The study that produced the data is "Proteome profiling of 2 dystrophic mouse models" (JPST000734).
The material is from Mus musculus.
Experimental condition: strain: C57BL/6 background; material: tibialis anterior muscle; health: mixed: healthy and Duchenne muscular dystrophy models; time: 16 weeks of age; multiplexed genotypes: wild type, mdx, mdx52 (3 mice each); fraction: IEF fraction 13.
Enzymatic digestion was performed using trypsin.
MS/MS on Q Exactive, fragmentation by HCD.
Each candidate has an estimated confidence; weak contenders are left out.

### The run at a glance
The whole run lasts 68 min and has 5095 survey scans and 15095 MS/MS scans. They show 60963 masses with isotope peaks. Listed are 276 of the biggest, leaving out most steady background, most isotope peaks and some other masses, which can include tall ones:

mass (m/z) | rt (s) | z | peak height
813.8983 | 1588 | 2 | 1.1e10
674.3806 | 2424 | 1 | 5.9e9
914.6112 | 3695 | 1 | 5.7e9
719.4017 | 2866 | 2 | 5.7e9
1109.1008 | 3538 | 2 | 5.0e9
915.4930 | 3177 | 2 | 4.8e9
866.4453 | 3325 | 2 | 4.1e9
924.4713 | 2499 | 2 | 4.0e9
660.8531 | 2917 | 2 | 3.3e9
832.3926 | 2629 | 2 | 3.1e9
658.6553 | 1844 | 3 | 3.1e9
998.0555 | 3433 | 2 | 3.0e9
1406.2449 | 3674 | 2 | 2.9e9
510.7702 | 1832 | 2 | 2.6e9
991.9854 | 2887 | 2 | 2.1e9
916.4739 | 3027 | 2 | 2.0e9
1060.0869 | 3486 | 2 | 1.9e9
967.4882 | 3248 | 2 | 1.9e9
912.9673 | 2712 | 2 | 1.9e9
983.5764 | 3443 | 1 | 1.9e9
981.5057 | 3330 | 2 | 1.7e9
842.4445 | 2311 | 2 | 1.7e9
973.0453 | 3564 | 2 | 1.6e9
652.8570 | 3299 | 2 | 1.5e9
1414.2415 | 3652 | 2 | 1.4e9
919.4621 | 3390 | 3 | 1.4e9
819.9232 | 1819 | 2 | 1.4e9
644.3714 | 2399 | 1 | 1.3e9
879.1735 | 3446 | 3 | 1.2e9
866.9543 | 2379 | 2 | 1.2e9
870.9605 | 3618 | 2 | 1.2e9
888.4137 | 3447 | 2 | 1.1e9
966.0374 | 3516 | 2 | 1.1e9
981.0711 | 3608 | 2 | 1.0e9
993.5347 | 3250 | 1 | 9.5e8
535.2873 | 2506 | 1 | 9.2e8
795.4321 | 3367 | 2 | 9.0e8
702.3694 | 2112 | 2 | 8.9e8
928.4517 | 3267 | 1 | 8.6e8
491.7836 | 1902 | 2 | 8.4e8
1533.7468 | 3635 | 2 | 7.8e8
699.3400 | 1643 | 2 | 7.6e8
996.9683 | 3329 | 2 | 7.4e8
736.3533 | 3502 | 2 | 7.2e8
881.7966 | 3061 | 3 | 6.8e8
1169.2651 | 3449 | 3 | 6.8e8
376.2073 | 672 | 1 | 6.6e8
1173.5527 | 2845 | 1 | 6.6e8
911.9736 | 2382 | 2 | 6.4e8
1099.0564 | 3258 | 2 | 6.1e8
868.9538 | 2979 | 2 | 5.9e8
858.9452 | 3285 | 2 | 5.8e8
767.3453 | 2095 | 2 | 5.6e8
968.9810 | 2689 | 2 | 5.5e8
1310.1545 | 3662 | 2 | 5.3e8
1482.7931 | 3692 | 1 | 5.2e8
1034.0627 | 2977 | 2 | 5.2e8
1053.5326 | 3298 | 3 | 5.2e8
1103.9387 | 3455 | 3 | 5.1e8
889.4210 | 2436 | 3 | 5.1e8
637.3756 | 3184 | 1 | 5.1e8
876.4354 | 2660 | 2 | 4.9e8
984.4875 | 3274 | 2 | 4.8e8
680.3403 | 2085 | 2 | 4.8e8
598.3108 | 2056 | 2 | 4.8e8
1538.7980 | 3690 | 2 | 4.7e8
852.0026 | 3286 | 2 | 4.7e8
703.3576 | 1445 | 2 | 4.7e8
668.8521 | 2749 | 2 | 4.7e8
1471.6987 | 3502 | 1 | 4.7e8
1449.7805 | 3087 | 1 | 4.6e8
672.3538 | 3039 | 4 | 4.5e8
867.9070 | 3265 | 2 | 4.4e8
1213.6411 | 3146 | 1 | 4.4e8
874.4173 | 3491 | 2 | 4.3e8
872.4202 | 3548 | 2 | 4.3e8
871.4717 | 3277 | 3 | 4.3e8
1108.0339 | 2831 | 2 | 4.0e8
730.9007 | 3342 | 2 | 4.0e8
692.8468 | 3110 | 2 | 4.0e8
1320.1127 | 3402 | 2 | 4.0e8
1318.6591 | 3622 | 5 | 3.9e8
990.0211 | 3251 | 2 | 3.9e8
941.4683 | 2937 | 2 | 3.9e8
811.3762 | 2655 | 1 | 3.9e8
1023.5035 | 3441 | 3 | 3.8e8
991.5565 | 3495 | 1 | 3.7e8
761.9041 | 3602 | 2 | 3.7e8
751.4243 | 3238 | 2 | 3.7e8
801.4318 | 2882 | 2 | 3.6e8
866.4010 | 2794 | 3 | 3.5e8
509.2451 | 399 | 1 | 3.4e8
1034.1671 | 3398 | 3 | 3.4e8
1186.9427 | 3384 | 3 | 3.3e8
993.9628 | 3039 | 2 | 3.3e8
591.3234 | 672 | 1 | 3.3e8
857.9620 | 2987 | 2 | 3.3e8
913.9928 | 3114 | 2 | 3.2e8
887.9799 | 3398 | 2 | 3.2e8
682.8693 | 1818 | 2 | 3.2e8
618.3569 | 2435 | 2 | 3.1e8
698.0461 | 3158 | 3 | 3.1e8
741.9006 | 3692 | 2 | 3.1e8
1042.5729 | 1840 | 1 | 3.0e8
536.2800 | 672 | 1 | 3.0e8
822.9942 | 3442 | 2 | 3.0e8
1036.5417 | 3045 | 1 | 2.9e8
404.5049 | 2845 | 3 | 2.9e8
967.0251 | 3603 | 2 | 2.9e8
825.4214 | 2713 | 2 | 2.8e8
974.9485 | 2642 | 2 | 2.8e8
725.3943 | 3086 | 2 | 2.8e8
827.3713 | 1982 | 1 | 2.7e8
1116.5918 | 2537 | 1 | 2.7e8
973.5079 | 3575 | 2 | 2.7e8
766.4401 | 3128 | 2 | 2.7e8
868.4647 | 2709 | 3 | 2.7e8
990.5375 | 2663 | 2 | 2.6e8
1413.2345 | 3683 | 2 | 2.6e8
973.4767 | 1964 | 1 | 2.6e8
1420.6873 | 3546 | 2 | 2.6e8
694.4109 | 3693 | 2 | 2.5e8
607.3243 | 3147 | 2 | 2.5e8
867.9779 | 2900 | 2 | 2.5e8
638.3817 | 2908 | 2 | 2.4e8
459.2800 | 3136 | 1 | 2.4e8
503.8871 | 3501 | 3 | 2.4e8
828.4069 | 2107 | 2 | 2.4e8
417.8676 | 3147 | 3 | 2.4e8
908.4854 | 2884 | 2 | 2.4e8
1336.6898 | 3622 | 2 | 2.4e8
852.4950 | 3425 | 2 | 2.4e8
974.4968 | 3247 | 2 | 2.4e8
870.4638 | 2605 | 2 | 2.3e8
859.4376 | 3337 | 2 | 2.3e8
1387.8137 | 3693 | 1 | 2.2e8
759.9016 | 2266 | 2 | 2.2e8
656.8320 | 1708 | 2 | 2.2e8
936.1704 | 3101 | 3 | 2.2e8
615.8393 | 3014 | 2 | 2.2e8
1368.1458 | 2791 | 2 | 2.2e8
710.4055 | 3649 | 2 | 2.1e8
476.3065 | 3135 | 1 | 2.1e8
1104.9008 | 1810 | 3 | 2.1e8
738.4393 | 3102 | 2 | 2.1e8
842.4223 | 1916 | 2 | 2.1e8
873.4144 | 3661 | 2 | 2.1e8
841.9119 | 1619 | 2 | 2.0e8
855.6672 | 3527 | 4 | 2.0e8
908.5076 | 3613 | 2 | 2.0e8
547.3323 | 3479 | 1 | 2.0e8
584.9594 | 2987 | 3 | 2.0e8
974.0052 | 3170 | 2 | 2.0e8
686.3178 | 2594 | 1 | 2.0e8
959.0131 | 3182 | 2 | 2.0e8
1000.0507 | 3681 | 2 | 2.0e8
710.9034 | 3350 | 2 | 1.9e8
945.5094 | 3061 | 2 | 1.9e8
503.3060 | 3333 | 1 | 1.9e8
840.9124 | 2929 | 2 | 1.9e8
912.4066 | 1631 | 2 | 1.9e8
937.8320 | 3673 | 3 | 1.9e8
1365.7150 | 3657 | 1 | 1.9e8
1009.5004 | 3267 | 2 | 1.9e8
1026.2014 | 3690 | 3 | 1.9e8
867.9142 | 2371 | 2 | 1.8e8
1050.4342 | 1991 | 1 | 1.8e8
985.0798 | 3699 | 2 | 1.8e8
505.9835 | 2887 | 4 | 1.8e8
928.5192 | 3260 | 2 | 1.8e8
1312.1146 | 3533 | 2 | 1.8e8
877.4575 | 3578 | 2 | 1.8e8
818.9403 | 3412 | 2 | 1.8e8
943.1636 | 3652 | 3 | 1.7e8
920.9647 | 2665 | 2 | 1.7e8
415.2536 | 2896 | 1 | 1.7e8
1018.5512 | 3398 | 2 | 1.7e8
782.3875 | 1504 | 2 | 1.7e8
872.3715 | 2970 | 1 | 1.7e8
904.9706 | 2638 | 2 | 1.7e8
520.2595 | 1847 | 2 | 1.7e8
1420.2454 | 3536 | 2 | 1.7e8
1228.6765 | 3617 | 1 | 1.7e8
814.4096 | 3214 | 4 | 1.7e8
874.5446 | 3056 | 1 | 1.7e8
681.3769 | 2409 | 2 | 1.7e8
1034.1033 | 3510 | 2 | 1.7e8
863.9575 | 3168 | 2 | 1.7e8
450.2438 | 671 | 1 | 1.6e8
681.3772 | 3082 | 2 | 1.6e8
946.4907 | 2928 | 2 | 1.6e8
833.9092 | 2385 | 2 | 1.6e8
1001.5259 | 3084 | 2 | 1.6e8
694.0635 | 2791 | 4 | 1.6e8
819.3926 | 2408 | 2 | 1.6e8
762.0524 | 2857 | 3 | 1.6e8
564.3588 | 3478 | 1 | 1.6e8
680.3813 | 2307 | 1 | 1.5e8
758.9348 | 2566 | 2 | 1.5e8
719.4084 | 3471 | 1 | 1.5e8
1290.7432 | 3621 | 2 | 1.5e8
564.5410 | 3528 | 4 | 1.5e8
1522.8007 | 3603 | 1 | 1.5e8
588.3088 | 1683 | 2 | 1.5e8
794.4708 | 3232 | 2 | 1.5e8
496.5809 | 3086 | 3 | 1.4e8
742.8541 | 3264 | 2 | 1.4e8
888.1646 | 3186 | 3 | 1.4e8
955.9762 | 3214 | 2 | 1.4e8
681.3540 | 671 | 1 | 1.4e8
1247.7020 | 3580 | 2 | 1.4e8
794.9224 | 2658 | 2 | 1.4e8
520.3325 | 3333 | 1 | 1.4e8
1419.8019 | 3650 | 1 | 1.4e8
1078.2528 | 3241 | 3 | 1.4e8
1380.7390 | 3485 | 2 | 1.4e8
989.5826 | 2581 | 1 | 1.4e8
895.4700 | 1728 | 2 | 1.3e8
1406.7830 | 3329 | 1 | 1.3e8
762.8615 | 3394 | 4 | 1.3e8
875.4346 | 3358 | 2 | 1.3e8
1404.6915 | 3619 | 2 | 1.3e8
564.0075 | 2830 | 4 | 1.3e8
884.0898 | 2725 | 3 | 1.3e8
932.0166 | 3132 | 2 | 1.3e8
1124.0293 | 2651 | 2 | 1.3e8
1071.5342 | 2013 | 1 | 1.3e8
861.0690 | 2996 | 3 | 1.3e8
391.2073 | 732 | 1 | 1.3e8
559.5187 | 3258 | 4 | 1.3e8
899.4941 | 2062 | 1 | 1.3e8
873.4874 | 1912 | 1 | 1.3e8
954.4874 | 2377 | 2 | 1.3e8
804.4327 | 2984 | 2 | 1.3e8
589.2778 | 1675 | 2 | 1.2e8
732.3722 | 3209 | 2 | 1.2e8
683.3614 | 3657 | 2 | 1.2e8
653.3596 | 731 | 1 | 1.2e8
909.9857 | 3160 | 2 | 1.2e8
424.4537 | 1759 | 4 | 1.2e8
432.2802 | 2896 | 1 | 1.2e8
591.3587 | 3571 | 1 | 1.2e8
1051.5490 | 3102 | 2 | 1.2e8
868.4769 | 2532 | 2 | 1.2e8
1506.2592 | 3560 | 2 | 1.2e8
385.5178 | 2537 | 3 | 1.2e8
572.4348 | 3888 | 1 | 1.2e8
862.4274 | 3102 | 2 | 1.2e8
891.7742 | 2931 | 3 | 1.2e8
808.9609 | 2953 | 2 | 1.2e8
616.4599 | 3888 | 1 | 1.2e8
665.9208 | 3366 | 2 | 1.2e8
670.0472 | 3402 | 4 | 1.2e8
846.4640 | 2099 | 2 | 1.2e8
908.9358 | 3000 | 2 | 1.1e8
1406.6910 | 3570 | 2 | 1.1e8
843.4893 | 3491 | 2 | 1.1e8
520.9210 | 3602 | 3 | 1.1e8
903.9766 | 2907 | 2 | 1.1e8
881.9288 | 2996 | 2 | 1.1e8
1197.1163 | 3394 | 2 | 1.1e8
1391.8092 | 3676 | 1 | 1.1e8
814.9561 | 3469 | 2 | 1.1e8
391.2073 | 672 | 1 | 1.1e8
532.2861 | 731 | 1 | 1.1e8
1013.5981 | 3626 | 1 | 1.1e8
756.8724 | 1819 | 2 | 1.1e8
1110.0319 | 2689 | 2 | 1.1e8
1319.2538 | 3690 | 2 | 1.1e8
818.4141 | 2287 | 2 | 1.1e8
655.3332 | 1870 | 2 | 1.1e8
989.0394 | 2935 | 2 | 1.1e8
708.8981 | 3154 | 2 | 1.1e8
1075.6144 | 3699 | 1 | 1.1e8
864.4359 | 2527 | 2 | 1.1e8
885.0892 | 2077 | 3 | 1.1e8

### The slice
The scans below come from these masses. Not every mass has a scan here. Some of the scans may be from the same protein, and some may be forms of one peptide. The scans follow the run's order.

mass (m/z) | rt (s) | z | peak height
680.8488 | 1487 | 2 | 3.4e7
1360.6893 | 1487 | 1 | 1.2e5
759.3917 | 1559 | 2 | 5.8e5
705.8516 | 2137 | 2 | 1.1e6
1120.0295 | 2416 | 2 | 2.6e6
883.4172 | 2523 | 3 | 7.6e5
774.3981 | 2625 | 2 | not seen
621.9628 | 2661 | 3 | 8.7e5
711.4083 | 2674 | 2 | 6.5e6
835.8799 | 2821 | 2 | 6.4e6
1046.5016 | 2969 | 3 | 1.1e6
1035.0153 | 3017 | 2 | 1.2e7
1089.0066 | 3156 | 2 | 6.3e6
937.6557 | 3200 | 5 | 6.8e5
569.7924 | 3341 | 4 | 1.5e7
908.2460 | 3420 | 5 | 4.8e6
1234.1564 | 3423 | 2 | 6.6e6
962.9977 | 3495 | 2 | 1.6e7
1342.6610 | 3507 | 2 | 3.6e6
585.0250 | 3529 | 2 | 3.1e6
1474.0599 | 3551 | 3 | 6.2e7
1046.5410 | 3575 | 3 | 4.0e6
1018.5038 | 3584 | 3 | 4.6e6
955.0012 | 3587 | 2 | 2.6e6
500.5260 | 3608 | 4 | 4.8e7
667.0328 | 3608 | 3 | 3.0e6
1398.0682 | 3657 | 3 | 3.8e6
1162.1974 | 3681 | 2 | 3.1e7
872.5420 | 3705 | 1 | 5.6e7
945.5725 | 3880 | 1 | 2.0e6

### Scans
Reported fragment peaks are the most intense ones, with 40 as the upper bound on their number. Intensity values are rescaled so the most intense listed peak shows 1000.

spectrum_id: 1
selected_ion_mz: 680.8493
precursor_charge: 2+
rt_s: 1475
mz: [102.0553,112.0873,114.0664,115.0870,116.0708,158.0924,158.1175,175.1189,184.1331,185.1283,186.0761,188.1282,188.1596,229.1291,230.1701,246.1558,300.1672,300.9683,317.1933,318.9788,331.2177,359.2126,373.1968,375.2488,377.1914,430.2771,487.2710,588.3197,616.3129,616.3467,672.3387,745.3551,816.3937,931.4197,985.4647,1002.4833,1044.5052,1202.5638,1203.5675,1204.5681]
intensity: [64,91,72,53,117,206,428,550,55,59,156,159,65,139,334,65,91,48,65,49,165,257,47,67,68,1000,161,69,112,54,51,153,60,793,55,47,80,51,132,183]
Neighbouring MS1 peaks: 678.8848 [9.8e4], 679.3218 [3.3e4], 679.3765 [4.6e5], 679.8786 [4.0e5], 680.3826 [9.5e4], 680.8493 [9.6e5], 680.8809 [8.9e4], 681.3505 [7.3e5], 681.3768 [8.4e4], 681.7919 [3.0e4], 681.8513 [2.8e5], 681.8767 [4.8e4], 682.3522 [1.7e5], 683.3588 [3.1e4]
Candidates:
- [TMT6plex]-EQEEADIAAR, 99%
From: Sorbin and SH3 domain-containing protein 1 (Sorbs1, Q62417)
Fragment assignments: 102.0553 (imm E); 112.0873 (imm R-NH3); 158.0924 (y1-NH3); 175.1189 (y1); 185.1283 (internal IA); 229.1291 (y2-NH3); 230.1701 (cleaved tag); 246.1558 (y2); 300.1672 (y3-NH3); 317.1933 (y3); 331.2177 (a1); 359.2126 (b1); 373.1968 (y7²⁺); 430.2771 (y4); 487.2710 (b2); 588.3197 (a3); 616.3129 (b3); 616.3467 (y6); 672.3387 (precursor-NH3²⁺); 745.3551 (b4); 816.3937 (b5); 931.4197 (b6); 985.4647 (y9-NH3); 1002.4833 (y9); 1044.5052 (b7)

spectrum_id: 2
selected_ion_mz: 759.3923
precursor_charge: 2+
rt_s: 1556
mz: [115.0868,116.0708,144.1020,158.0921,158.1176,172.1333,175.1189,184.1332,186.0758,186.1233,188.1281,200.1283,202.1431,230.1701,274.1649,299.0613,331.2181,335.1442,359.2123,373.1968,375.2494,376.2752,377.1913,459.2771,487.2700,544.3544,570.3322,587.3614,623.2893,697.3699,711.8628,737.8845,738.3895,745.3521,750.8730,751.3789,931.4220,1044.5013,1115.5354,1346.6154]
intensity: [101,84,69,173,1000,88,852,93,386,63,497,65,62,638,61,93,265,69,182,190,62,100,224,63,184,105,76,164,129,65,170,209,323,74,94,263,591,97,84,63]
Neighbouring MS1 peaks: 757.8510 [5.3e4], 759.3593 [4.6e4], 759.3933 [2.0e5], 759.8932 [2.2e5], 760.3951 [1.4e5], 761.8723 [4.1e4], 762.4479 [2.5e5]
Candidates:
- [TMT6plex]-EQEEADIAARR at M+1, 90%
From: Sorbin and SH3 domain-containing protein 1 (Sorbs1, Q62417)
Fragment assignments: 158.0921 (y1-NH3); 175.1189 (y1); 230.1701 (cleaved tag); 331.2181 (y2); 359.2123 (b1); 459.2771 (a2); 487.2700 (b2); 745.3521 (b4); 931.4220 (b6); 1044.5013 (b7); 1115.5354 (b8)

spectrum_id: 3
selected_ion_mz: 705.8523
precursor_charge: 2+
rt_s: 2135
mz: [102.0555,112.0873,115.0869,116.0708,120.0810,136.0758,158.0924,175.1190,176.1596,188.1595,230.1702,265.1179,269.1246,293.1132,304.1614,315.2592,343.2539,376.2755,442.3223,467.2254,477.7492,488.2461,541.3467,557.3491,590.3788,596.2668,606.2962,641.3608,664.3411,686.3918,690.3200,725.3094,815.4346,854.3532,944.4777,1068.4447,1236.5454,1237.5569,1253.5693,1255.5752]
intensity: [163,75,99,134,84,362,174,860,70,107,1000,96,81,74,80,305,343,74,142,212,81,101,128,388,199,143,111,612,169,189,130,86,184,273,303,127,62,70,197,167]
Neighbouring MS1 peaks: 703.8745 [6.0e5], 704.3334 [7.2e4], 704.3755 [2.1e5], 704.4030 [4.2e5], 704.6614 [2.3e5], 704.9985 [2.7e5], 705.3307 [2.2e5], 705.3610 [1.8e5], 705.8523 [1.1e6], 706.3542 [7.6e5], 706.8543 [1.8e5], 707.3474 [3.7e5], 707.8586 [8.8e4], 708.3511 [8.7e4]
Candidates:
- [TMT6plex]-IVDEEEYER, 99%
From: Isoform 2 of Sodium/calcium exchanger 3 (Slc8a3, S4R2P9-2) (or a close relative)
Fragment assignments: 102.0555 (imm E); 112.0873 (imm R-NH3); 136.0758 (imm Y); 158.0924 (y1-NH3); 175.1190 (y1); 230.1702 (cleaved tag); 265.1179 (internal EY-CO); 293.1132 (internal EY); 304.1614 (y2); 315.2592 (a1); 343.2539 (b1); 442.3223 (b2); 467.2254 (y3); 557.3491 (b3); 596.2668 (y4); 686.3918 (b4); 725.3094 (y5); 815.4346 (b5); 854.3532 (y6); 944.4777 (b6); 1068.4447 (y8)

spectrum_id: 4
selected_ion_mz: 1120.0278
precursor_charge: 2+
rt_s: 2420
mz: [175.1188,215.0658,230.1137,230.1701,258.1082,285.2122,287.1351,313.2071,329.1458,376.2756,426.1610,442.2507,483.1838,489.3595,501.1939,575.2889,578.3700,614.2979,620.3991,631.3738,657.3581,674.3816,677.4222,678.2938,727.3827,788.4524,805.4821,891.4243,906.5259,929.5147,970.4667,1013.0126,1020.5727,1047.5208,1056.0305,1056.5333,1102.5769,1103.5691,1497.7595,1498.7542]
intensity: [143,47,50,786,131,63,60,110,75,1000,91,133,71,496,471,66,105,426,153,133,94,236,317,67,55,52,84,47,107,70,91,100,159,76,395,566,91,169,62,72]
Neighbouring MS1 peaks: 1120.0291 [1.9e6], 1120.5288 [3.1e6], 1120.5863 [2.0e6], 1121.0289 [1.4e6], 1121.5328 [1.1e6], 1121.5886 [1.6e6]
Candidates:
- [TMT6plex]-M[Oxidation]EGDLNEM[Oxidation]EIQLSQANR, 90%
From: Myosin-6 (Myh6, Q02566)
Fragment assignments: 175.1188 (y1); 230.1701 (cleaved tag); 442.2507 (b2-CH4SO); 575.2889 (y5); 614.2979 (b4-CH4SO); 678.2938 (b4); 727.3827 (b5-CH4SO); 929.5147 (y8); 970.4667 (b7-CH4SO); 1497.7595 (y13-CH4SO); 1498.7542 (y13-CH4SO isotope)

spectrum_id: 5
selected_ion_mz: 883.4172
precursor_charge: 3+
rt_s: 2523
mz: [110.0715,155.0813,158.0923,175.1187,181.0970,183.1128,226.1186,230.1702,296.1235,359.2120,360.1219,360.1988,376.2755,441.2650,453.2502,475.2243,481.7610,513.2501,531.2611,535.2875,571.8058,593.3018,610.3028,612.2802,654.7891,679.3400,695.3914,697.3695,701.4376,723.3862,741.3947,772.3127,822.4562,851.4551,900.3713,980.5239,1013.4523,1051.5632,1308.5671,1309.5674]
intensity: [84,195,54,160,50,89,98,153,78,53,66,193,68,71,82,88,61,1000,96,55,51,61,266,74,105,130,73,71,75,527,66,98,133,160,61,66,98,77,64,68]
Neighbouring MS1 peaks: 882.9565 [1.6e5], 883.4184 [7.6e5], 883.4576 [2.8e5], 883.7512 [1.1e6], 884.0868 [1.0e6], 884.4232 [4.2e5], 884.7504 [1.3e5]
Candidates: not identified

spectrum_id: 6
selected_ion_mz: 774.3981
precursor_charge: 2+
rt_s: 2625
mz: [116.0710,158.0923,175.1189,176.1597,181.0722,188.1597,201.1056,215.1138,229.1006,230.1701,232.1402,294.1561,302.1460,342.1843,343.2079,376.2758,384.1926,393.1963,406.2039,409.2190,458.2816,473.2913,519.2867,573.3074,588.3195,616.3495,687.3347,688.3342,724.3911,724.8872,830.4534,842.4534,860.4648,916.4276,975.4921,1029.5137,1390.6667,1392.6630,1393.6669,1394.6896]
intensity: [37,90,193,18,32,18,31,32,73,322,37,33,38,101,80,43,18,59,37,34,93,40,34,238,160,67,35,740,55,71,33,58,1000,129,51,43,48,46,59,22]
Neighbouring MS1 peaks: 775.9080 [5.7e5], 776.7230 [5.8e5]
Candidates:
- [TMT6plex]-K[Succinyl]DDPMLLSSGR, 90%
From: Protein-L-isoaspartate(D-aspartate) O-methyltransferase (Pcmt1, P23506)
Fragment assignments: 158.0923 (y1-NH3); 175.1189 (y1); 201.1056 (internal PM-CO); 215.1138 (y2-NH3); 229.1006 (internal PM); 230.1701 (cleaved tag); 232.1402 (y2); 302.1460 (y3-NH3); 342.1843 (internal PML); 406.2039 (y4); 458.2816 (b1); 519.2867 (y5); 573.3074 (b2); 688.3342 (b3); 842.4534 (y8-H2O); 860.4648 (y8); 916.4276 (b5); 975.4921 (y9); 1029.5137 (b6)

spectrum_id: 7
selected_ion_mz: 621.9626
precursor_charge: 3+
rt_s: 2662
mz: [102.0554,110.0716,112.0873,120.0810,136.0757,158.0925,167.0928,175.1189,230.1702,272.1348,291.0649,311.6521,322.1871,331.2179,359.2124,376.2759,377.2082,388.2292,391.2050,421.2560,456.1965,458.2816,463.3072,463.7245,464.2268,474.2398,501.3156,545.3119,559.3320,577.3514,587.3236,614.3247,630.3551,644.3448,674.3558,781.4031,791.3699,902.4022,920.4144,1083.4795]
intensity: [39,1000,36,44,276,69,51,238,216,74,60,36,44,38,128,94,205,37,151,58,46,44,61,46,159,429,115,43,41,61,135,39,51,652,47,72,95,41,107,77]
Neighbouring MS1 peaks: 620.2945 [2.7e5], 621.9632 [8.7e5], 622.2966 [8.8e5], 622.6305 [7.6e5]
Candidates: unassigned

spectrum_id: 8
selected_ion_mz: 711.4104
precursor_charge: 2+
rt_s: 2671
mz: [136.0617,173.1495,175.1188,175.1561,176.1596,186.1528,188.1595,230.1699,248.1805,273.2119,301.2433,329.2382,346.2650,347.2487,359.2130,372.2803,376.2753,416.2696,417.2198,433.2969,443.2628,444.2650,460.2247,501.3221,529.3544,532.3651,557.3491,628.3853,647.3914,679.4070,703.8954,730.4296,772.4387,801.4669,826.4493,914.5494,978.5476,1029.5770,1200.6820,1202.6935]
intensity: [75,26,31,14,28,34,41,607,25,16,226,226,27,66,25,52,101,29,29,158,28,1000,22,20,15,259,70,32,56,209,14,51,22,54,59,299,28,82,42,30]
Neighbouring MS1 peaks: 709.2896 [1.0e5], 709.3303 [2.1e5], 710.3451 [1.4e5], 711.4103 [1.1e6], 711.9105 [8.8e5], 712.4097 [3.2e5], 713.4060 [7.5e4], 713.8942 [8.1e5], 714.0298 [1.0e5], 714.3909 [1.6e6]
Candidates:
- [TMT6plex]-VN[Deamidated]LAM[Oxidation]DVGK[TMT6plex], 99%
From: Pyruvate kinase PKM (Pkm, P52480)
Fragment assignments: 230.1699 (cleaved tag); 301.2433 (a1); 329.2382 (b1); 376.2753 (y1); 416.2696 (a2); 433.2969 (y2); 444.2650 (b2); 529.3544 (a3); 532.3651 (y3); 557.3491 (b3); 628.3853 (b4); 647.3914 (y4); 679.4070 (precursor-CH4SO²⁺); 730.4296 (y5-CH4SO); 801.4669 (y6-CH4SO); 826.4493 (b6-CH4SO); 914.5494 (y7-CH4SO); 978.5476 (y7); 1029.5770 (y8-CH4SO)

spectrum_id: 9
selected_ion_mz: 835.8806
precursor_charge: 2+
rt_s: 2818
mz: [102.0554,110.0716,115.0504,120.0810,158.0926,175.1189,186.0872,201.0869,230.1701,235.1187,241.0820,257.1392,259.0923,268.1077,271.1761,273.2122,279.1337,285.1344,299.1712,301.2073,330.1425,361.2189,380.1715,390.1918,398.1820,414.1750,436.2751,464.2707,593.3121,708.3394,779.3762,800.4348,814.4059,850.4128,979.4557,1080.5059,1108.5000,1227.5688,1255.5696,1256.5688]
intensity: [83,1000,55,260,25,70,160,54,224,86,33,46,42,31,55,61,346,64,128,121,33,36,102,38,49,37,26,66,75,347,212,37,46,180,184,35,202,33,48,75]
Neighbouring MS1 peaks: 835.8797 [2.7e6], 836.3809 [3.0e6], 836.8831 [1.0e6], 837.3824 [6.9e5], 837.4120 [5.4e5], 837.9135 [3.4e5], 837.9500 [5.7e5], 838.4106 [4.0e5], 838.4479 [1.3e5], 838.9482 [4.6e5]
Candidates:
- [TMT6plex]-AYEDAAEEFHPY, 99%
From: Calsequestrin-1 (Casq1, O09165)
Fragment assignments: 102.0554 (imm E); 110.0716 (imm H); 120.0810 (imm F); 201.0869 (internal AE); 230.1701 (cleaved tag); 235.1187 (internal HP); 241.0820 (internal EE-H2O); 257.1392 (internal FH-CO); 259.0923 (internal EE); 273.2122 (a1); 279.1337 (y2); 285.1344 (internal FH); 301.2073 (b1); 398.1820 (y3-H2O); 414.1750 (internal EFH); 436.2751 (a2); 464.2707 (b2); 593.3121 (b3); 708.3394 (b4); 779.3762 (b5); 850.4128 (b6); 979.4557 (b7); 1080.5059 (a8); 1108.5000 (b8); 1227.5688 (a9); 1255.5696 (b9)

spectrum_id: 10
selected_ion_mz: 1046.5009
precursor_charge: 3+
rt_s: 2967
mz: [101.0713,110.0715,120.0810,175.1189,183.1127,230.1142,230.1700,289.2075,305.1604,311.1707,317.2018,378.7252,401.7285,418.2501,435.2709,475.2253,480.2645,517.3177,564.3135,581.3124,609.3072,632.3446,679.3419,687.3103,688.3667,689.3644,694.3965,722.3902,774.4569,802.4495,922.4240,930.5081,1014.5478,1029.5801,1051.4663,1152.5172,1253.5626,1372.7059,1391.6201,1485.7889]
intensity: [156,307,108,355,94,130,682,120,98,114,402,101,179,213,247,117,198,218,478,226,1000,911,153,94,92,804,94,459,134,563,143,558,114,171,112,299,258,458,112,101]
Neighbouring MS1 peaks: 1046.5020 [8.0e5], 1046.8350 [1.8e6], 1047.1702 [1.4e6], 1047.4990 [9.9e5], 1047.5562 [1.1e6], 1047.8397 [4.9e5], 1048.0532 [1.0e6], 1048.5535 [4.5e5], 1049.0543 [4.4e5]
Candidates:
- [TMT6plex]-STVDGLQVTQLNM[Oxidation]DHTTENEDELFR, 99%
From: TGF-beta-activated kinase 1 and MAP3K7-binding protein 1 (Tab1, Q8CF89)
Fragment assignments: 101.0713 (imm Q); 110.0715 (imm H); 120.0810 (imm F); 175.1189 (y1); 230.1142 (internal TQ); 230.1700 (cleaved tag); 289.2075 (a1); 305.1604 (y2-NH3); 317.2018 (b1); 418.2501 (b2); 435.2709 (y3); 517.3177 (b3); 564.3135 (y4); 632.3446 (b4); 679.3419 (y5); 689.3644 (b5); 774.4569 (a6); 802.4495 (b6); 922.4240 (y7); 930.5081 (b7); 1029.5801 (b8); 1051.4663 (y8); 1152.5172 (y9); 1253.5626 (y10)

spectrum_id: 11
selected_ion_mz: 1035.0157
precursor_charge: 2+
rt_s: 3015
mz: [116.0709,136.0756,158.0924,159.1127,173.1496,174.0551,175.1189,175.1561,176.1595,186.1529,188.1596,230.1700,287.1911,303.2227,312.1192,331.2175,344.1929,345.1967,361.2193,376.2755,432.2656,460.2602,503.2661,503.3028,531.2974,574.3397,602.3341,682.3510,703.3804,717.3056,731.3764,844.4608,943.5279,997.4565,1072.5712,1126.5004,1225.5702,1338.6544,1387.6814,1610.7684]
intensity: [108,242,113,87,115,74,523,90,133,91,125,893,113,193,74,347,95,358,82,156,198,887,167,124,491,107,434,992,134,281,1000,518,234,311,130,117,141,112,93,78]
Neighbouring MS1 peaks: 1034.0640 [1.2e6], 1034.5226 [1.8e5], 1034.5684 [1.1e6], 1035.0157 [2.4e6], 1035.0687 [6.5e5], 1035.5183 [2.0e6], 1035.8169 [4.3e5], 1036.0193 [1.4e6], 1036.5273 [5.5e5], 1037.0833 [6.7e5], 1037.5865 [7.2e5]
Candidates:
- [TMT6plex]-TEAAEIVEGE[Methyl]DSAYSVR, 70%
- [TMT6plex]-TEAAEIVEGED[Methyl]SAYSVR, 15%
From: Filamin-C (Flnc, Q8VHX6)
Fragment assignments for the leading candidate: 136.0756 (imm Y); 158.0924 (y1-NH3); 175.1189 (y1); 230.1700 (cleaved tag); 303.2227 (a1); 331.2175 (b1); 344.1929 (y3-NH3); 361.2193 (y3); 432.2656 (a2); 460.2602 (b2); 503.3028 (a3); 531.2974 (b3); 574.3397 (a4); 602.3341 (b4); 682.3510 (y6); 703.3804 (a5); 731.3764 (b5); 844.4608 (b6); 943.5279 (b7); 997.4565 (y9); 1072.5712 (b8); 1126.5004 (y10); 1225.5702 (y11); 1338.6544 (y12); 1387.6814 (b11)

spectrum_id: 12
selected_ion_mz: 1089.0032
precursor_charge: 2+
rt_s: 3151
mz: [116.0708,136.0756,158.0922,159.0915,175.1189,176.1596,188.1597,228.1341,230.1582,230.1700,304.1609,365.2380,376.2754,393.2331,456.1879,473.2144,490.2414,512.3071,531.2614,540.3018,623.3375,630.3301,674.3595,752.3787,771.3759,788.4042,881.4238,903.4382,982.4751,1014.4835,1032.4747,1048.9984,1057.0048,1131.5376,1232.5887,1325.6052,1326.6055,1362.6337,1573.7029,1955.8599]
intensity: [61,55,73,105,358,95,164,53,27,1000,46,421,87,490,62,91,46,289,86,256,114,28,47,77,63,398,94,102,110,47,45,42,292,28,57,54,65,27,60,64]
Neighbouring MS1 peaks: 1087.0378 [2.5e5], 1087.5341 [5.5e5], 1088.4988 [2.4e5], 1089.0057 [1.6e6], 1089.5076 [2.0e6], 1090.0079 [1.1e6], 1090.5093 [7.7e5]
Candidates:
- [TMT6plex]-YFM[Oxidation]EQ[Deamidated]TVEDNLAWER, 80%
- [TMT6plex]-YFM[Oxidation]EQTVEDNLAWER at M+1, 20%
From: Myomesin 2 (Myom2, Q14BI5)
Fragment assignments for the leading candidate: 136.0756 (imm Y); 158.0922 (y1-NH3); 159.0915 (imm W); 175.1189 (y1); 228.1341 (internal NL); 230.1700 (cleaved tag); 304.1609 (y2); 365.2380 (a1); 393.2331 (b1); 473.2144 (y3-NH3); 490.2414 (y3); 512.3071 (a2); 540.3018 (b2); 623.3375 (b3-CH4SO); 674.3595 (y5); 752.3787 (b4-CH4SO); 771.3759 (y6-NH3); 788.4042 (y6); 881.4238 (b5-CH4SO); 903.4382 (y7); 982.4751 (b6-CH4SO); 1032.4747 (y8); 1057.0048 (precursor-CH4SO²⁺); 1131.5376 (y9); 1232.5887 (y10); 1325.6052 (b9-CH4SO); 1326.6055 (b9-CH4SO isotope); 1573.7029 (y13-CH4SO)

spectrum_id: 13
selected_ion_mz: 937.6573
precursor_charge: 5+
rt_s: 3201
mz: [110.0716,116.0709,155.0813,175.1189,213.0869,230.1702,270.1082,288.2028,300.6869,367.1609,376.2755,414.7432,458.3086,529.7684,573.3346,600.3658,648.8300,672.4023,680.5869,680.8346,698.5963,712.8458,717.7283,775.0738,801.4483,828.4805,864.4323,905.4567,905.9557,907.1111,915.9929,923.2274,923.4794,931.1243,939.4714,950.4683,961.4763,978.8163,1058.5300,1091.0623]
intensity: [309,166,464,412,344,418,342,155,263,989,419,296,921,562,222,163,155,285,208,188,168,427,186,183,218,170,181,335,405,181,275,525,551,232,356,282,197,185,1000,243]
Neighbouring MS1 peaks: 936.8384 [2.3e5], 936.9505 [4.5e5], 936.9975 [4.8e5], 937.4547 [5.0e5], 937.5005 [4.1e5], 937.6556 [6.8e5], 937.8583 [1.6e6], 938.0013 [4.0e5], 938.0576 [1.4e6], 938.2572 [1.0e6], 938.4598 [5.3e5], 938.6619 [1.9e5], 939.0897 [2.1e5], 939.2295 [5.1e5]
Candidates:
- [TMT6plex]-RVDIDEFDENK[TMT6plex]FVDE[Methyl]HEEAAAAAGEPGPDPC[Carbamidomethyl]EVDGLLR, 10%
- [TMT6plex]-RVDIDEFDENK[TMT6plex]FVDEHE[Methyl]EAAAAAGEPGPDPC[Carbamidomethyl]EVDGLLR, 10%
- [TMT6plex]-RVDIDEFDENK[TMT6plex]FVDEHEE[Methyl]AAAAAGEPGPDPC[Carbamidomethyl]EVDGLLR, 10%
- [TMT6plex]-RVDIDEFDENK[TMT6plex]FVDEHEEAAAAAGE[Methyl]PGPDPC[Carbamidomethyl]EVDGLLR, 10%
- anything else, 60%
From: Actin-related protein 2/3 complex subunit 5-like protein (Arpc5l, Q9D898), if the peptide is right
Fragment assignments for the leading candidate: 110.0716 (imm H); 155.0813 (internal PG); 175.1189 (y1); 213.0869 (internal PD); 230.1702 (cleaved tag); 270.1082 (internal GPD); 288.2028 (y2); 300.6869 (b3²⁺); 367.1609 (internal PGPD); 414.7432 (b5²⁺); 458.3086 (y4); 529.7684 (y9²⁺); 573.3346 (y5); 600.3658 (b3); 672.4023 (y6); 712.8458 (y13²⁺); 801.4483 (y7); 828.4805 (b5); 907.1111 (b18³⁺); 961.4763 (y8); 1058.5300 (y9); 1091.0623 (b14²⁺)

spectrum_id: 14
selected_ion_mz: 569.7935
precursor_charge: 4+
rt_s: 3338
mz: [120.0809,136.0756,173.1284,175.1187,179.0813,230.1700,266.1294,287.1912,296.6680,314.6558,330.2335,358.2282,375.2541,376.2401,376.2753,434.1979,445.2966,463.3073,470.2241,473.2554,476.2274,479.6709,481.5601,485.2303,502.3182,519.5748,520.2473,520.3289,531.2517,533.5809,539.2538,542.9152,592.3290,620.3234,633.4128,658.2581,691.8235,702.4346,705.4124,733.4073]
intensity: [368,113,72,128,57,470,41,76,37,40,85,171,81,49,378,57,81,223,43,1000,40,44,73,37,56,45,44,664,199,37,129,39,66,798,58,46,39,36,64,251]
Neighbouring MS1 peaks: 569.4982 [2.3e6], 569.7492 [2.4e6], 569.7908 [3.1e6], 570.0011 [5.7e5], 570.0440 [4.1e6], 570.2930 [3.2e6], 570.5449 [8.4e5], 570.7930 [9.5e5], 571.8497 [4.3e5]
Candidates:
- [TMT6plex]-GADFLVTEVENGGSLGSK[TMT6plex] + a potassium ion in place of a proton (+37.956 Da) (site open), 90%
From: Pyruvate kinase PKM (Pkm, P52480)
Fragment assignments: 120.0809 (imm F); 230.1700 (cleaved tag); 287.1912 (b1); 330.2335 (a2); 358.2282 (b2); 376.2753 (y1); 445.2966 (y2-H2O); 463.3073 (y2); 473.2554 (b3); 502.3182 (y3-H2O); 520.3289 (y3); 592.3290 (a4); 620.3234 (b4); 633.4128 (y4); 702.4346 (y5-H2O); 705.4124 (a5); 733.4073 (b5)

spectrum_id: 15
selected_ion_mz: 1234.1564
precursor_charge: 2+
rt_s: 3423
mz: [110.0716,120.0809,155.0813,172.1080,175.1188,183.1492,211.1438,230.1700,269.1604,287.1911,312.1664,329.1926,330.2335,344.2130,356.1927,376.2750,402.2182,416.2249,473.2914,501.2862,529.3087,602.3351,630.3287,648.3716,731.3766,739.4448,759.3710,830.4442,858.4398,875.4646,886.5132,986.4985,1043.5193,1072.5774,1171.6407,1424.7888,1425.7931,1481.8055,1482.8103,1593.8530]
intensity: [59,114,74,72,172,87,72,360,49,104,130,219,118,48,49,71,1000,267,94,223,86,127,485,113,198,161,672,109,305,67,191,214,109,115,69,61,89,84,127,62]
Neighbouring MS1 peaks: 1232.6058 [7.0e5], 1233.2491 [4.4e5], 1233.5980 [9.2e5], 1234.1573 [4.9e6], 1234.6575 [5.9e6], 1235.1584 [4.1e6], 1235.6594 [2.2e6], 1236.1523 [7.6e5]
Candidates:
- [TMT6plex]-GDVEEVQGPGVVGEFPIISPGR, 99%
From: F-box only protein 3 (Fbxo3, Q9DC63)
Fragment assignments: 120.0809 (imm F); 155.0813 (internal GP); 175.1188 (y1); 183.1492 (internal PI-CO); 211.1438 (internal PI); 230.1700 (cleaved tag); 287.1911 (b1); 312.1664 (y3-NH3); 329.1926 (y3); 402.2182 (b2); 416.2249 (y4); 473.2914 (a3); 501.2862 (b3); 529.3087 (y5); 602.3351 (a4); 630.3287 (b4); 731.3766 (a5); 739.4448 (y7); 759.3710 (b5); 830.4442 (a6); 858.4398 (b6); 886.5132 (y8); 986.4985 (b7); 1043.5193 (b8); 1072.5774 (y10); 1171.6407 (y11); 1424.7888 (y14); 1425.7931 (y14 isotope); 1481.8055 (y15); 1482.8103 (y15 isotope)

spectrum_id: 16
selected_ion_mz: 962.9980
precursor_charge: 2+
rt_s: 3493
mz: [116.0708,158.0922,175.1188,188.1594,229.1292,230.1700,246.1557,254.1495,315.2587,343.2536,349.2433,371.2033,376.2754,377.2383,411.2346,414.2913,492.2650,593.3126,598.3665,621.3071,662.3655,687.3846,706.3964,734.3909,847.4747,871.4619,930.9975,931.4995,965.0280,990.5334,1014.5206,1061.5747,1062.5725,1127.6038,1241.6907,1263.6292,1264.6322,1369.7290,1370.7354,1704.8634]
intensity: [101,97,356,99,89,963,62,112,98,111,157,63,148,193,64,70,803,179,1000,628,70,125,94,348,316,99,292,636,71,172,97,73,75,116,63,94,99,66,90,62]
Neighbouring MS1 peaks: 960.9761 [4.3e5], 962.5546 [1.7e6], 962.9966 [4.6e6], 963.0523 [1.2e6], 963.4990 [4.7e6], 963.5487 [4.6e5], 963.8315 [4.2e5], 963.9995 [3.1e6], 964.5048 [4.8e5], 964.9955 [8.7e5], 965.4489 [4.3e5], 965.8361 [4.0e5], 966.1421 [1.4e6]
Candidates:
- [TMT6plex]-FDEILE[Methyl]ASDGIM[Oxidation]VAR, 85%
- anything else, 15%
From: Pyruvate kinase PKM (Pkm, P52480)
Fragment assignments: 158.0922 (y1-NH3); 175.1188 (y1); 229.1292 (y2-NH3); 230.1700 (cleaved tag); 246.1557 (y2); 349.2433 (a1); 377.2383 (b1); 492.2650 (b2); 593.3126 (a3); 598.3665 (y6-CH4SO); 621.3071 (b3); 662.3655 (y6); 706.3964 (a4); 734.3909 (b4); 847.4747 (b5); 871.4619 (y9-CH4SO); 930.9975 (precursor-CH4SO²⁺); 931.4995 (precursor-CH4SO²⁺ isotope); 990.5334 (b6); 1014.5206 (y10-CH4SO); 1061.5747 (b7); 1062.5725 (b7 isotope); 1127.6038 (y11-CH4SO); 1263.6292 (b9); 1264.6322 (b9 isotope); 1369.7290 (y13-CH4SO); 1370.7354 (y13-CH4SO isotope)

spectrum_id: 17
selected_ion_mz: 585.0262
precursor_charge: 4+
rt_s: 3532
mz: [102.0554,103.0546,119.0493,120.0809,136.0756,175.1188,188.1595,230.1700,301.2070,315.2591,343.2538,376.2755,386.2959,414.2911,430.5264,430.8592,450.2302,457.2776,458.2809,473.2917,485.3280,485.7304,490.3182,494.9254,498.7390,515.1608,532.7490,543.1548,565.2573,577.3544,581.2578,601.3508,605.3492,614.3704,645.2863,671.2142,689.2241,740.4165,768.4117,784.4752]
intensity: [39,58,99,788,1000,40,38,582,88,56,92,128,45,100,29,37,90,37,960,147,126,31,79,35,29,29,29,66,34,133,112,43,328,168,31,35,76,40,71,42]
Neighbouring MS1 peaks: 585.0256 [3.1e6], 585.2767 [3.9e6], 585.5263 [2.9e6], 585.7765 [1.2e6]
Candidates:
- [TMT6plex]-IDFYFDENPYFENK[TMT6plex] plus a calcium ion in place of two protons (+37.947 Da), site not determined, 40%
- anything else, 60%
From: Protein SET (Set, Q9EQU5), if the peptide is right
Fragment assignments: 102.0554 (imm E); 120.0809 (imm F); 136.0756 (imm Y); 230.1700 (cleaved tag); 315.2591 (a1); 343.2538 (b1); 376.2755 (y1); 458.2809 (b2); 473.2917 (y2-NH3); 490.3182 (y2); 577.3544 (a3); 601.3508 (y3-H2O); 605.3492 (b3); 645.2863 (y8-H2O²⁺); 740.4165 (a4); 768.4117 (b4)

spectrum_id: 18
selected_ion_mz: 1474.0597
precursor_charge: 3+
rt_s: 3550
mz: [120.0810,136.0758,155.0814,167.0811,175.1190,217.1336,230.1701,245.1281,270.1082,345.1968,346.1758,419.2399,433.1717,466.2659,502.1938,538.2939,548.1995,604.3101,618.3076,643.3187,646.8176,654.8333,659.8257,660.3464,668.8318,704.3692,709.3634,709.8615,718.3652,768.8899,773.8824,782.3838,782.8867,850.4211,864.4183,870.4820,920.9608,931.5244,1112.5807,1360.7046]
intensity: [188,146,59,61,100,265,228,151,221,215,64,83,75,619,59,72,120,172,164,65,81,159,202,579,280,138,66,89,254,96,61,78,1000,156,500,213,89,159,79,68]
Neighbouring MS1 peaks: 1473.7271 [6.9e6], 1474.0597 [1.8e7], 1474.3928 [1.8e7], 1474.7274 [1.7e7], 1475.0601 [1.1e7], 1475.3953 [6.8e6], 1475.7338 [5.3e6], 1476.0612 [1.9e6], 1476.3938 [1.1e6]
Candidates:
- [TMT6plex]-DNK[TMT6plex]DGSC[Carbamidomethyl]TVEYIPFTPGDYDVNITFGGQPIPGSPFR at M+1, 85%
- anything else, 15%
From: Filamin-C (Flnc, Q8VHX6)
Fragment assignments: 120.0810 (imm F); 136.0758 (imm Y); 155.0814 (internal PG); 175.1190 (y1); 230.1701 (cleaved tag); 245.1281 (y4-NH3²⁺); 270.1082 (internal PGD); 345.1968 (b1); 346.1758 (internal PFT); 419.2399 (y3); 433.1717 (internal PGDY); 466.2659 (b4²⁺); 538.2939 (b6²⁺); 548.1995 (internal PGDYD); 618.3076 (b7²⁺); 643.3187 (y6-NH3); 659.8257 (b8-H2O²⁺); 660.3464 (y6); 668.8318 (b8²⁺); 709.3634 (b9-H2O²⁺); 709.8615 (b9-H2O²⁺ isotope); 718.3652 (b9²⁺); 773.8824 (b10-H2O²⁺); 782.8867 (b10²⁺); 864.4183 (b11²⁺); 870.4820 (y8); 920.9608 (b12²⁺); 931.5244 (b4); 1112.5807 (y11); 1360.7046 (y13)

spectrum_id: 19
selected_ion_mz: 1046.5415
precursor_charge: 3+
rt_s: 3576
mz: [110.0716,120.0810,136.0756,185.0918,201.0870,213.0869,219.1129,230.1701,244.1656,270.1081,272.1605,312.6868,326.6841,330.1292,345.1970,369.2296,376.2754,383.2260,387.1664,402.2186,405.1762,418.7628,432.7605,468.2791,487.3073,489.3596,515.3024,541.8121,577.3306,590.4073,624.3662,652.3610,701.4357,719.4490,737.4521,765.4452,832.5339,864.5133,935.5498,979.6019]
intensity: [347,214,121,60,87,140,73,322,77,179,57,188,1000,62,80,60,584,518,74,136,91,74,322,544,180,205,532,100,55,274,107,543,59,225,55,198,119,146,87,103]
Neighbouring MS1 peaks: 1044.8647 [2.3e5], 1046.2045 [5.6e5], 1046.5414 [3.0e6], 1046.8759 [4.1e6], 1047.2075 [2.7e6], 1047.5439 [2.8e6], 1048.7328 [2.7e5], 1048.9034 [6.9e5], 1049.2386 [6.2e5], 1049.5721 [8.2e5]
Candidates:
- [TMT6plex]-DGIHIVAFAEEADPDGYEFLETLK[TMT6plex], 99%
From: Calsequestrin-1 (Casq1, O09165)
Fragment assignments: 110.0716 (imm H); 120.0810 (imm F); 136.0756 (imm Y); 185.0918 (internal DP-CO); 201.0870 (internal AE); 213.0869 (internal DP); 219.1129 (internal AF); 230.1701 (cleaved tag); 270.1081 (internal PDG); 326.6841 (b4²⁺); 330.1292 (internal AEE); 345.1970 (b1); 376.2754 (y1); 383.2260 (b5²⁺); 402.2186 (b2); 432.7605 (b6²⁺); 468.2791 (b7²⁺); 487.3073 (a3); 489.3596 (y2); 515.3024 (b3); 541.8121 (b8²⁺); 577.3306 (b9²⁺); 590.4073 (y3); 624.3662 (a4); 652.3610 (b4); 701.4357 (y4-H2O); 719.4490 (y4); 737.4521 (a5); 765.4452 (b5); 832.5339 (y5); 864.5133 (b6); 935.5498 (b7); 979.6019 (y6)

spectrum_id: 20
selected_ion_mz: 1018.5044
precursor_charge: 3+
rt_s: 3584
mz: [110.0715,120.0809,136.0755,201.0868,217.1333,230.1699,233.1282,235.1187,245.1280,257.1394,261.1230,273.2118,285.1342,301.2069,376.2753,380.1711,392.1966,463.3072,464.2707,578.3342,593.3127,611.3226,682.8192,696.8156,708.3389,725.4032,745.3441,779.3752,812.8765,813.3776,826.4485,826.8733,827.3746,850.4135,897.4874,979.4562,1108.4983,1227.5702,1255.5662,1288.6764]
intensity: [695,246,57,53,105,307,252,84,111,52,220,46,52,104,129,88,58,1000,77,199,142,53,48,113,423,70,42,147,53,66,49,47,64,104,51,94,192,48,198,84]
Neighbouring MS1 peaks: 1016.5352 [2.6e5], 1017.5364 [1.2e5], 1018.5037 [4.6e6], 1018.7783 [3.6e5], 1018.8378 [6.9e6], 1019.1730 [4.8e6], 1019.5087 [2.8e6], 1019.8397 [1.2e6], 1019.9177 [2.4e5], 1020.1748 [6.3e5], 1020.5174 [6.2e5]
Compared with scan 9, the neutral mass is about 1382.74 Da heavier. Shared peaks include that scan's b2, b3, b4, b5, b6, b7, b8 and b9.
Candidates:
- [TMT6plex]-AYEDAAEEFHPYIPFFATFDSK[TMT6plex], 99%
From: Calsequestrin-1 (Casq1, O09165)
Fragment assignments: 110.0715 (imm H); 120.0809 (imm F); 136.0755 (imm Y); 201.0868 (internal AE); 217.1333 (internal PF-CO); 230.1699 (cleaved tag); 233.1282 (internal PY-CO); 235.1187 (internal HP); 245.1280 (internal PF); 257.1394 (internal FH-CO); 261.1230 (internal PY); 273.2118 (a1); 285.1342 (internal FH); 301.2069 (b1); 376.2753 (y1); 392.1966 (internal PFF); 463.3072 (y2); 464.2707 (b2); 578.3342 (y3); 593.3127 (b3); 696.8156 (b10²⁺); 708.3389 (b4); 725.4032 (y4); 745.3441 (b11²⁺); 779.3752 (b5); 826.4485 (y5); 826.8733 (b12²⁺); 827.3746 (b12²⁺ isotope); 850.4135 (b6); 897.4874 (y6); 979.4562 (b7); 1108.4983 (b8); 1227.5702 (a9); 1255.5662 (b9); 1288.6764 (y9)

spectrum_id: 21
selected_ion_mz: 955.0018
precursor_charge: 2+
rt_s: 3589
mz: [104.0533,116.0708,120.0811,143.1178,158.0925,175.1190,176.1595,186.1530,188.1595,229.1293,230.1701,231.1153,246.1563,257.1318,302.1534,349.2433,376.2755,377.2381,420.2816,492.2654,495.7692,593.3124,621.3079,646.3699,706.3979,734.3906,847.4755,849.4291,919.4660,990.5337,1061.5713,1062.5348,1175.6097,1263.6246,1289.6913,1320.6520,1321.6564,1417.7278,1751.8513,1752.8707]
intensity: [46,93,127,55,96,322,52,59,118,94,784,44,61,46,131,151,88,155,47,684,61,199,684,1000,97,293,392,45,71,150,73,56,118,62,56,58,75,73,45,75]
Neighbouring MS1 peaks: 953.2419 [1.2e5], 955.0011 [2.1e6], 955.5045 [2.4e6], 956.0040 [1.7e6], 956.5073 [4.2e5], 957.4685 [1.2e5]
Against scan 16, this peptide measures about 15.99 Da lighter. Shared peaks include that scan's b3, b4, b5, b6, b7, b9, y1 and y2. Moved by the same mass: that scan's y6 to 646.3699.
Candidates:
- [TMT6plex]-FDEILE[Methyl]ASDGIMVAR, 90%
From: Pyruvate kinase PKM (Pkm, P52480)
Fragment assignments: 104.0533 (imm M); 120.0811 (imm F); 158.0925 (y1-NH3); 175.1190 (y1); 229.1293 (y2-NH3); 230.1701 (cleaved tag); 231.1153 (internal MV); 246.1563 (y2); 302.1534 (internal GIM); 349.2433 (a1); 377.2381 (b1); 492.2654 (b2); 593.3124 (a3); 621.3079 (b3); 646.3699 (y6); 706.3979 (a4); 734.3906 (b4); 847.4755 (b5); 919.4660 (y9); 990.5337 (b6); 1061.5713 (b7); 1175.6097 (y11); 1263.6246 (b9); 1320.6520 (b10); 1321.6564 (b10 isotope); 1417.7278 (y13)

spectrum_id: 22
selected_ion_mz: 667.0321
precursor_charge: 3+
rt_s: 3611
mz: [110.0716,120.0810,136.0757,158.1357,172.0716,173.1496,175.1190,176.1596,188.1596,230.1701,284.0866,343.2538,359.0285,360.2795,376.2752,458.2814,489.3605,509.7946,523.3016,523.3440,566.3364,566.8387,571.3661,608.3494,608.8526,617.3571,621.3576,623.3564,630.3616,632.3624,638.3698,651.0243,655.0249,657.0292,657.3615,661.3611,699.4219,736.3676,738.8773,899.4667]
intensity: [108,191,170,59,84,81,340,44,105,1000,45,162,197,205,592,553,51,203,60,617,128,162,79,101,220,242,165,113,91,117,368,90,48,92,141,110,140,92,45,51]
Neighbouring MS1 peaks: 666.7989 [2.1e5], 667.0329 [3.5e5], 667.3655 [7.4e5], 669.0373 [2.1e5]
Candidates:
- [TMT6plex]-LDIQLPVISDDFK[TMT6plex] with a calcium ion in place of two protons (+37.947 Da) (unlocalised), 90%
From: Tripartite motif-containing protein 72 (Trim72, Q1XH17)
Fragment assignments: 120.0810 (imm F); 230.1701 (cleaved tag); 343.2538 (b1); 376.2752 (y1); 458.2814 (b2); 523.3440 (y2); 571.3661 (b3); 638.3698 (y3); 661.3611 (precursor-NH3³⁺); 699.4219 (b4)

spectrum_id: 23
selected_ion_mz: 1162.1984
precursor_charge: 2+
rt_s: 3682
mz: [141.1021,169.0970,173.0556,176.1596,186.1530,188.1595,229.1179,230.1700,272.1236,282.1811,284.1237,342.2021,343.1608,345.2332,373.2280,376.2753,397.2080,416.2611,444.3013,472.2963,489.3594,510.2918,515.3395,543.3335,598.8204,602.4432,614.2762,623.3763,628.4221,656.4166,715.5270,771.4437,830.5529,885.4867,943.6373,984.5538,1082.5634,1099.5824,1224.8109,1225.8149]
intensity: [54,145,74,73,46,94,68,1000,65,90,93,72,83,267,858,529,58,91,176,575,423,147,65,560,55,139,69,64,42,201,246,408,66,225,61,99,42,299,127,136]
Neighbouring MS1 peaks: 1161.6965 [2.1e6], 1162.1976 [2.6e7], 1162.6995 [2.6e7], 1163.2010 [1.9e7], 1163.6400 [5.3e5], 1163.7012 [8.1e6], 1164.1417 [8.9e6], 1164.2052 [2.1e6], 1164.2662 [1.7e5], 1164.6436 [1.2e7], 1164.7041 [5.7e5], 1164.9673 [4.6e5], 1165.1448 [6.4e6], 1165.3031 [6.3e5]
Candidates:
- [TMT6plex]-E[Methyl]VALDNVDPAILDLIIK[TMT6plex], 90%
From: Kelch-like protein 41 (Klhl41, A2AUC9)
Fragment assignments: 141.1021 (internal PA-CO); 169.0970 (internal PA); 229.1179 (internal LD); 230.1700 (cleaved tag); 282.1811 (internal PAI); 284.1237 (internal DPA); 342.2021 (internal ILD); 343.1608 (internal LDN); 345.2332 (a1); 373.2280 (b1); 376.2753 (y1); 397.2080 (internal DPAI); 444.3013 (a2); 472.2963 (b2); 489.3594 (y2); 510.2918 (internal PAILD); 515.3395 (a3); 543.3335 (b3); 602.4432 (y3); 623.3763 (internal PAILDL); 628.4221 (a4); 656.4166 (b4); 715.5270 (y4); 771.4437 (b5); 830.5529 (y5); 885.4867 (b6); 943.6373 (y6); 984.5538 (b7); 1082.5634 (b8-NH3); 1099.5824 (b8); 1224.8109 (y9); 1225.8149 (y9 isotope)

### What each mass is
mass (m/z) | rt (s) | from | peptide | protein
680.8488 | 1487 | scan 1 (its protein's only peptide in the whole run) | [TMT6plex]-EQEEADIAAR | Sorbs1 (rests on one peptide)
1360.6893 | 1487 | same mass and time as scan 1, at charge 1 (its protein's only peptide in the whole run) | [TMT6plex]-EQEEADIAAR | Sorbs1 (rests on one peptide)
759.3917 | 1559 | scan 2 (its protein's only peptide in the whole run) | [TMT6plex]-EQEEADIAARR at M+1 | Sorbs1 (rests on one peptide)
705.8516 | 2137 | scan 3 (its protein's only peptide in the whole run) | [TMT6plex]-IVDEEEYER | Slc8a3 (or a close relative) (rests on one peptide)
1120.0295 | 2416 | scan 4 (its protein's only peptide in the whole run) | [TMT6plex]-M[Oxidation]EGDLNEM[Oxidation]EIQLSQANR | Myh6 (rests on one peptide)
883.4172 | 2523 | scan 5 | unknown | -
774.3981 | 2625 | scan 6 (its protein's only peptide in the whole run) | [TMT6plex]-K[Succinyl]DDPMLLSSGR | Pcmt1 (rests on one peptide)
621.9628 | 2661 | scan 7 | unknown | -
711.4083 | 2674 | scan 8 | [TMT6plex]-VN[Deamidated]LAM[Oxidation]DVGK[TMT6plex] | Pkm
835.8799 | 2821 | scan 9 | [TMT6plex]-AYEDAAEEFHPY | Casq1
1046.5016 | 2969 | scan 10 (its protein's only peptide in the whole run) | [TMT6plex]-STVDGLQVTQLNM[Oxidation]DHTTENEDELFR | Tab1 (rests on one peptide)
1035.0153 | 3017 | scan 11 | [TMT6plex]-TEAAEIVEGE[Methyl]DSAYSVR (site uncertain) | Flnc
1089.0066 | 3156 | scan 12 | [TMT6plex]-YFM[Oxidation]EQ[Deamidated]TVEDNLAWER (uncertain) | Myom2
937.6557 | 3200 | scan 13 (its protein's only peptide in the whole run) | [TMT6plex]-RVDIDEFDENK[TMT6plex]FVDE[Methyl]HEEAAAAAGEPGPDPC[Carbamidomethyl]EVDGLLR (only a guess) | Arpc5l, if the peptide is right (rests on one peptide)
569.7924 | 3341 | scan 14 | [TMT6plex]-GADFLVTEVENGGSLGSK[TMT6plex] and a potassium ion in place of a proton (+37.956 Da), position not fixed by the fragments | Pkm
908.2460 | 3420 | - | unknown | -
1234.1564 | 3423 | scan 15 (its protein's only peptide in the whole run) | [TMT6plex]-GDVEEVQGPGVVGEFPIISPGR | Fbxo3 (rests on one peptide)
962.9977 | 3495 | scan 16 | [TMT6plex]-FDEILE[Methyl]ASDGIM[Oxidation]VAR | Pkm
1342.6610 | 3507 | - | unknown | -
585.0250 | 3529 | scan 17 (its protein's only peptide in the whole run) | [TMT6plex]-IDFYFDENPYFENK[TMT6plex] plus a calcium ion in place of two protons (+37.947 Da), site not determined (only a guess) | Set, if the peptide is right (rests on one peptide)
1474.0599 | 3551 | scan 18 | [TMT6plex]-DNK[TMT6plex]DGSC[Carbamidomethyl]TVEYIPFTPGDYDVNITFGGQPIPGSPFR at M+1 | Flnc
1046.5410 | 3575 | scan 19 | [TMT6plex]-DGIHIVAFAEEADPDGYEFLETLK[TMT6plex] | Casq1
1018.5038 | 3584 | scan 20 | [TMT6plex]-AYEDAAEEFHPYIPFFATFDSK[TMT6plex] | Casq1
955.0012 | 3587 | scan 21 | [TMT6plex]-FDEILE[Methyl]ASDGIMVAR | Pkm
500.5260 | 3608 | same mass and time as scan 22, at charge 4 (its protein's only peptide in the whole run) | [TMT6plex]-LDIQLPVISDDFK[TMT6plex] plus a calcium ion in place of two protons (+37.947 Da), site not determined | Trim72 (rests on one peptide)
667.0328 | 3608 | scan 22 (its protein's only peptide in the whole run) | [TMT6plex]-LDIQLPVISDDFK[TMT6plex], carrying a calcium ion in place of two protons (+37.947 Da) at an undetermined site | Trim72 (rests on one peptide)
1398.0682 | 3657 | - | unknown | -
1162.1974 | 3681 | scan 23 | [TMT6plex]-E[Methyl]VALDNVDPAILDLIIK[TMT6plex] | Klhl41
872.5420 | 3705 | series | probably a PEG-type polymer or detergent, one of a series with steps of C2H4O | -
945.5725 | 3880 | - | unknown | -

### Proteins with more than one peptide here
- Scans 1 and 2: 2 peptides of Sorbin and SH3 domain-containing protein 1 (Sorbs1, Q62417). These scans cover residues 1006-1016 of its 1290 residues.
- Scans 8, 14, 16 and 21: 3 peptides of Pyruvate kinase PKM (Pkm, P52480). These scans cover residues 189-206, 280-294 and 490-498 of its 531 residues.
- Scans 9, 19 and 20: 3 peptides of Calsequestrin-1 (Casq1, O09165). These scans cover residues 196-217 and 281-304 of its 405 residues.
- Scans 11 and 18: 2 peptides of Filamin-C (Flnc, Q8VHX6). These scans cover residues 1400-1435 and 2262-2278 of its 2726 residues.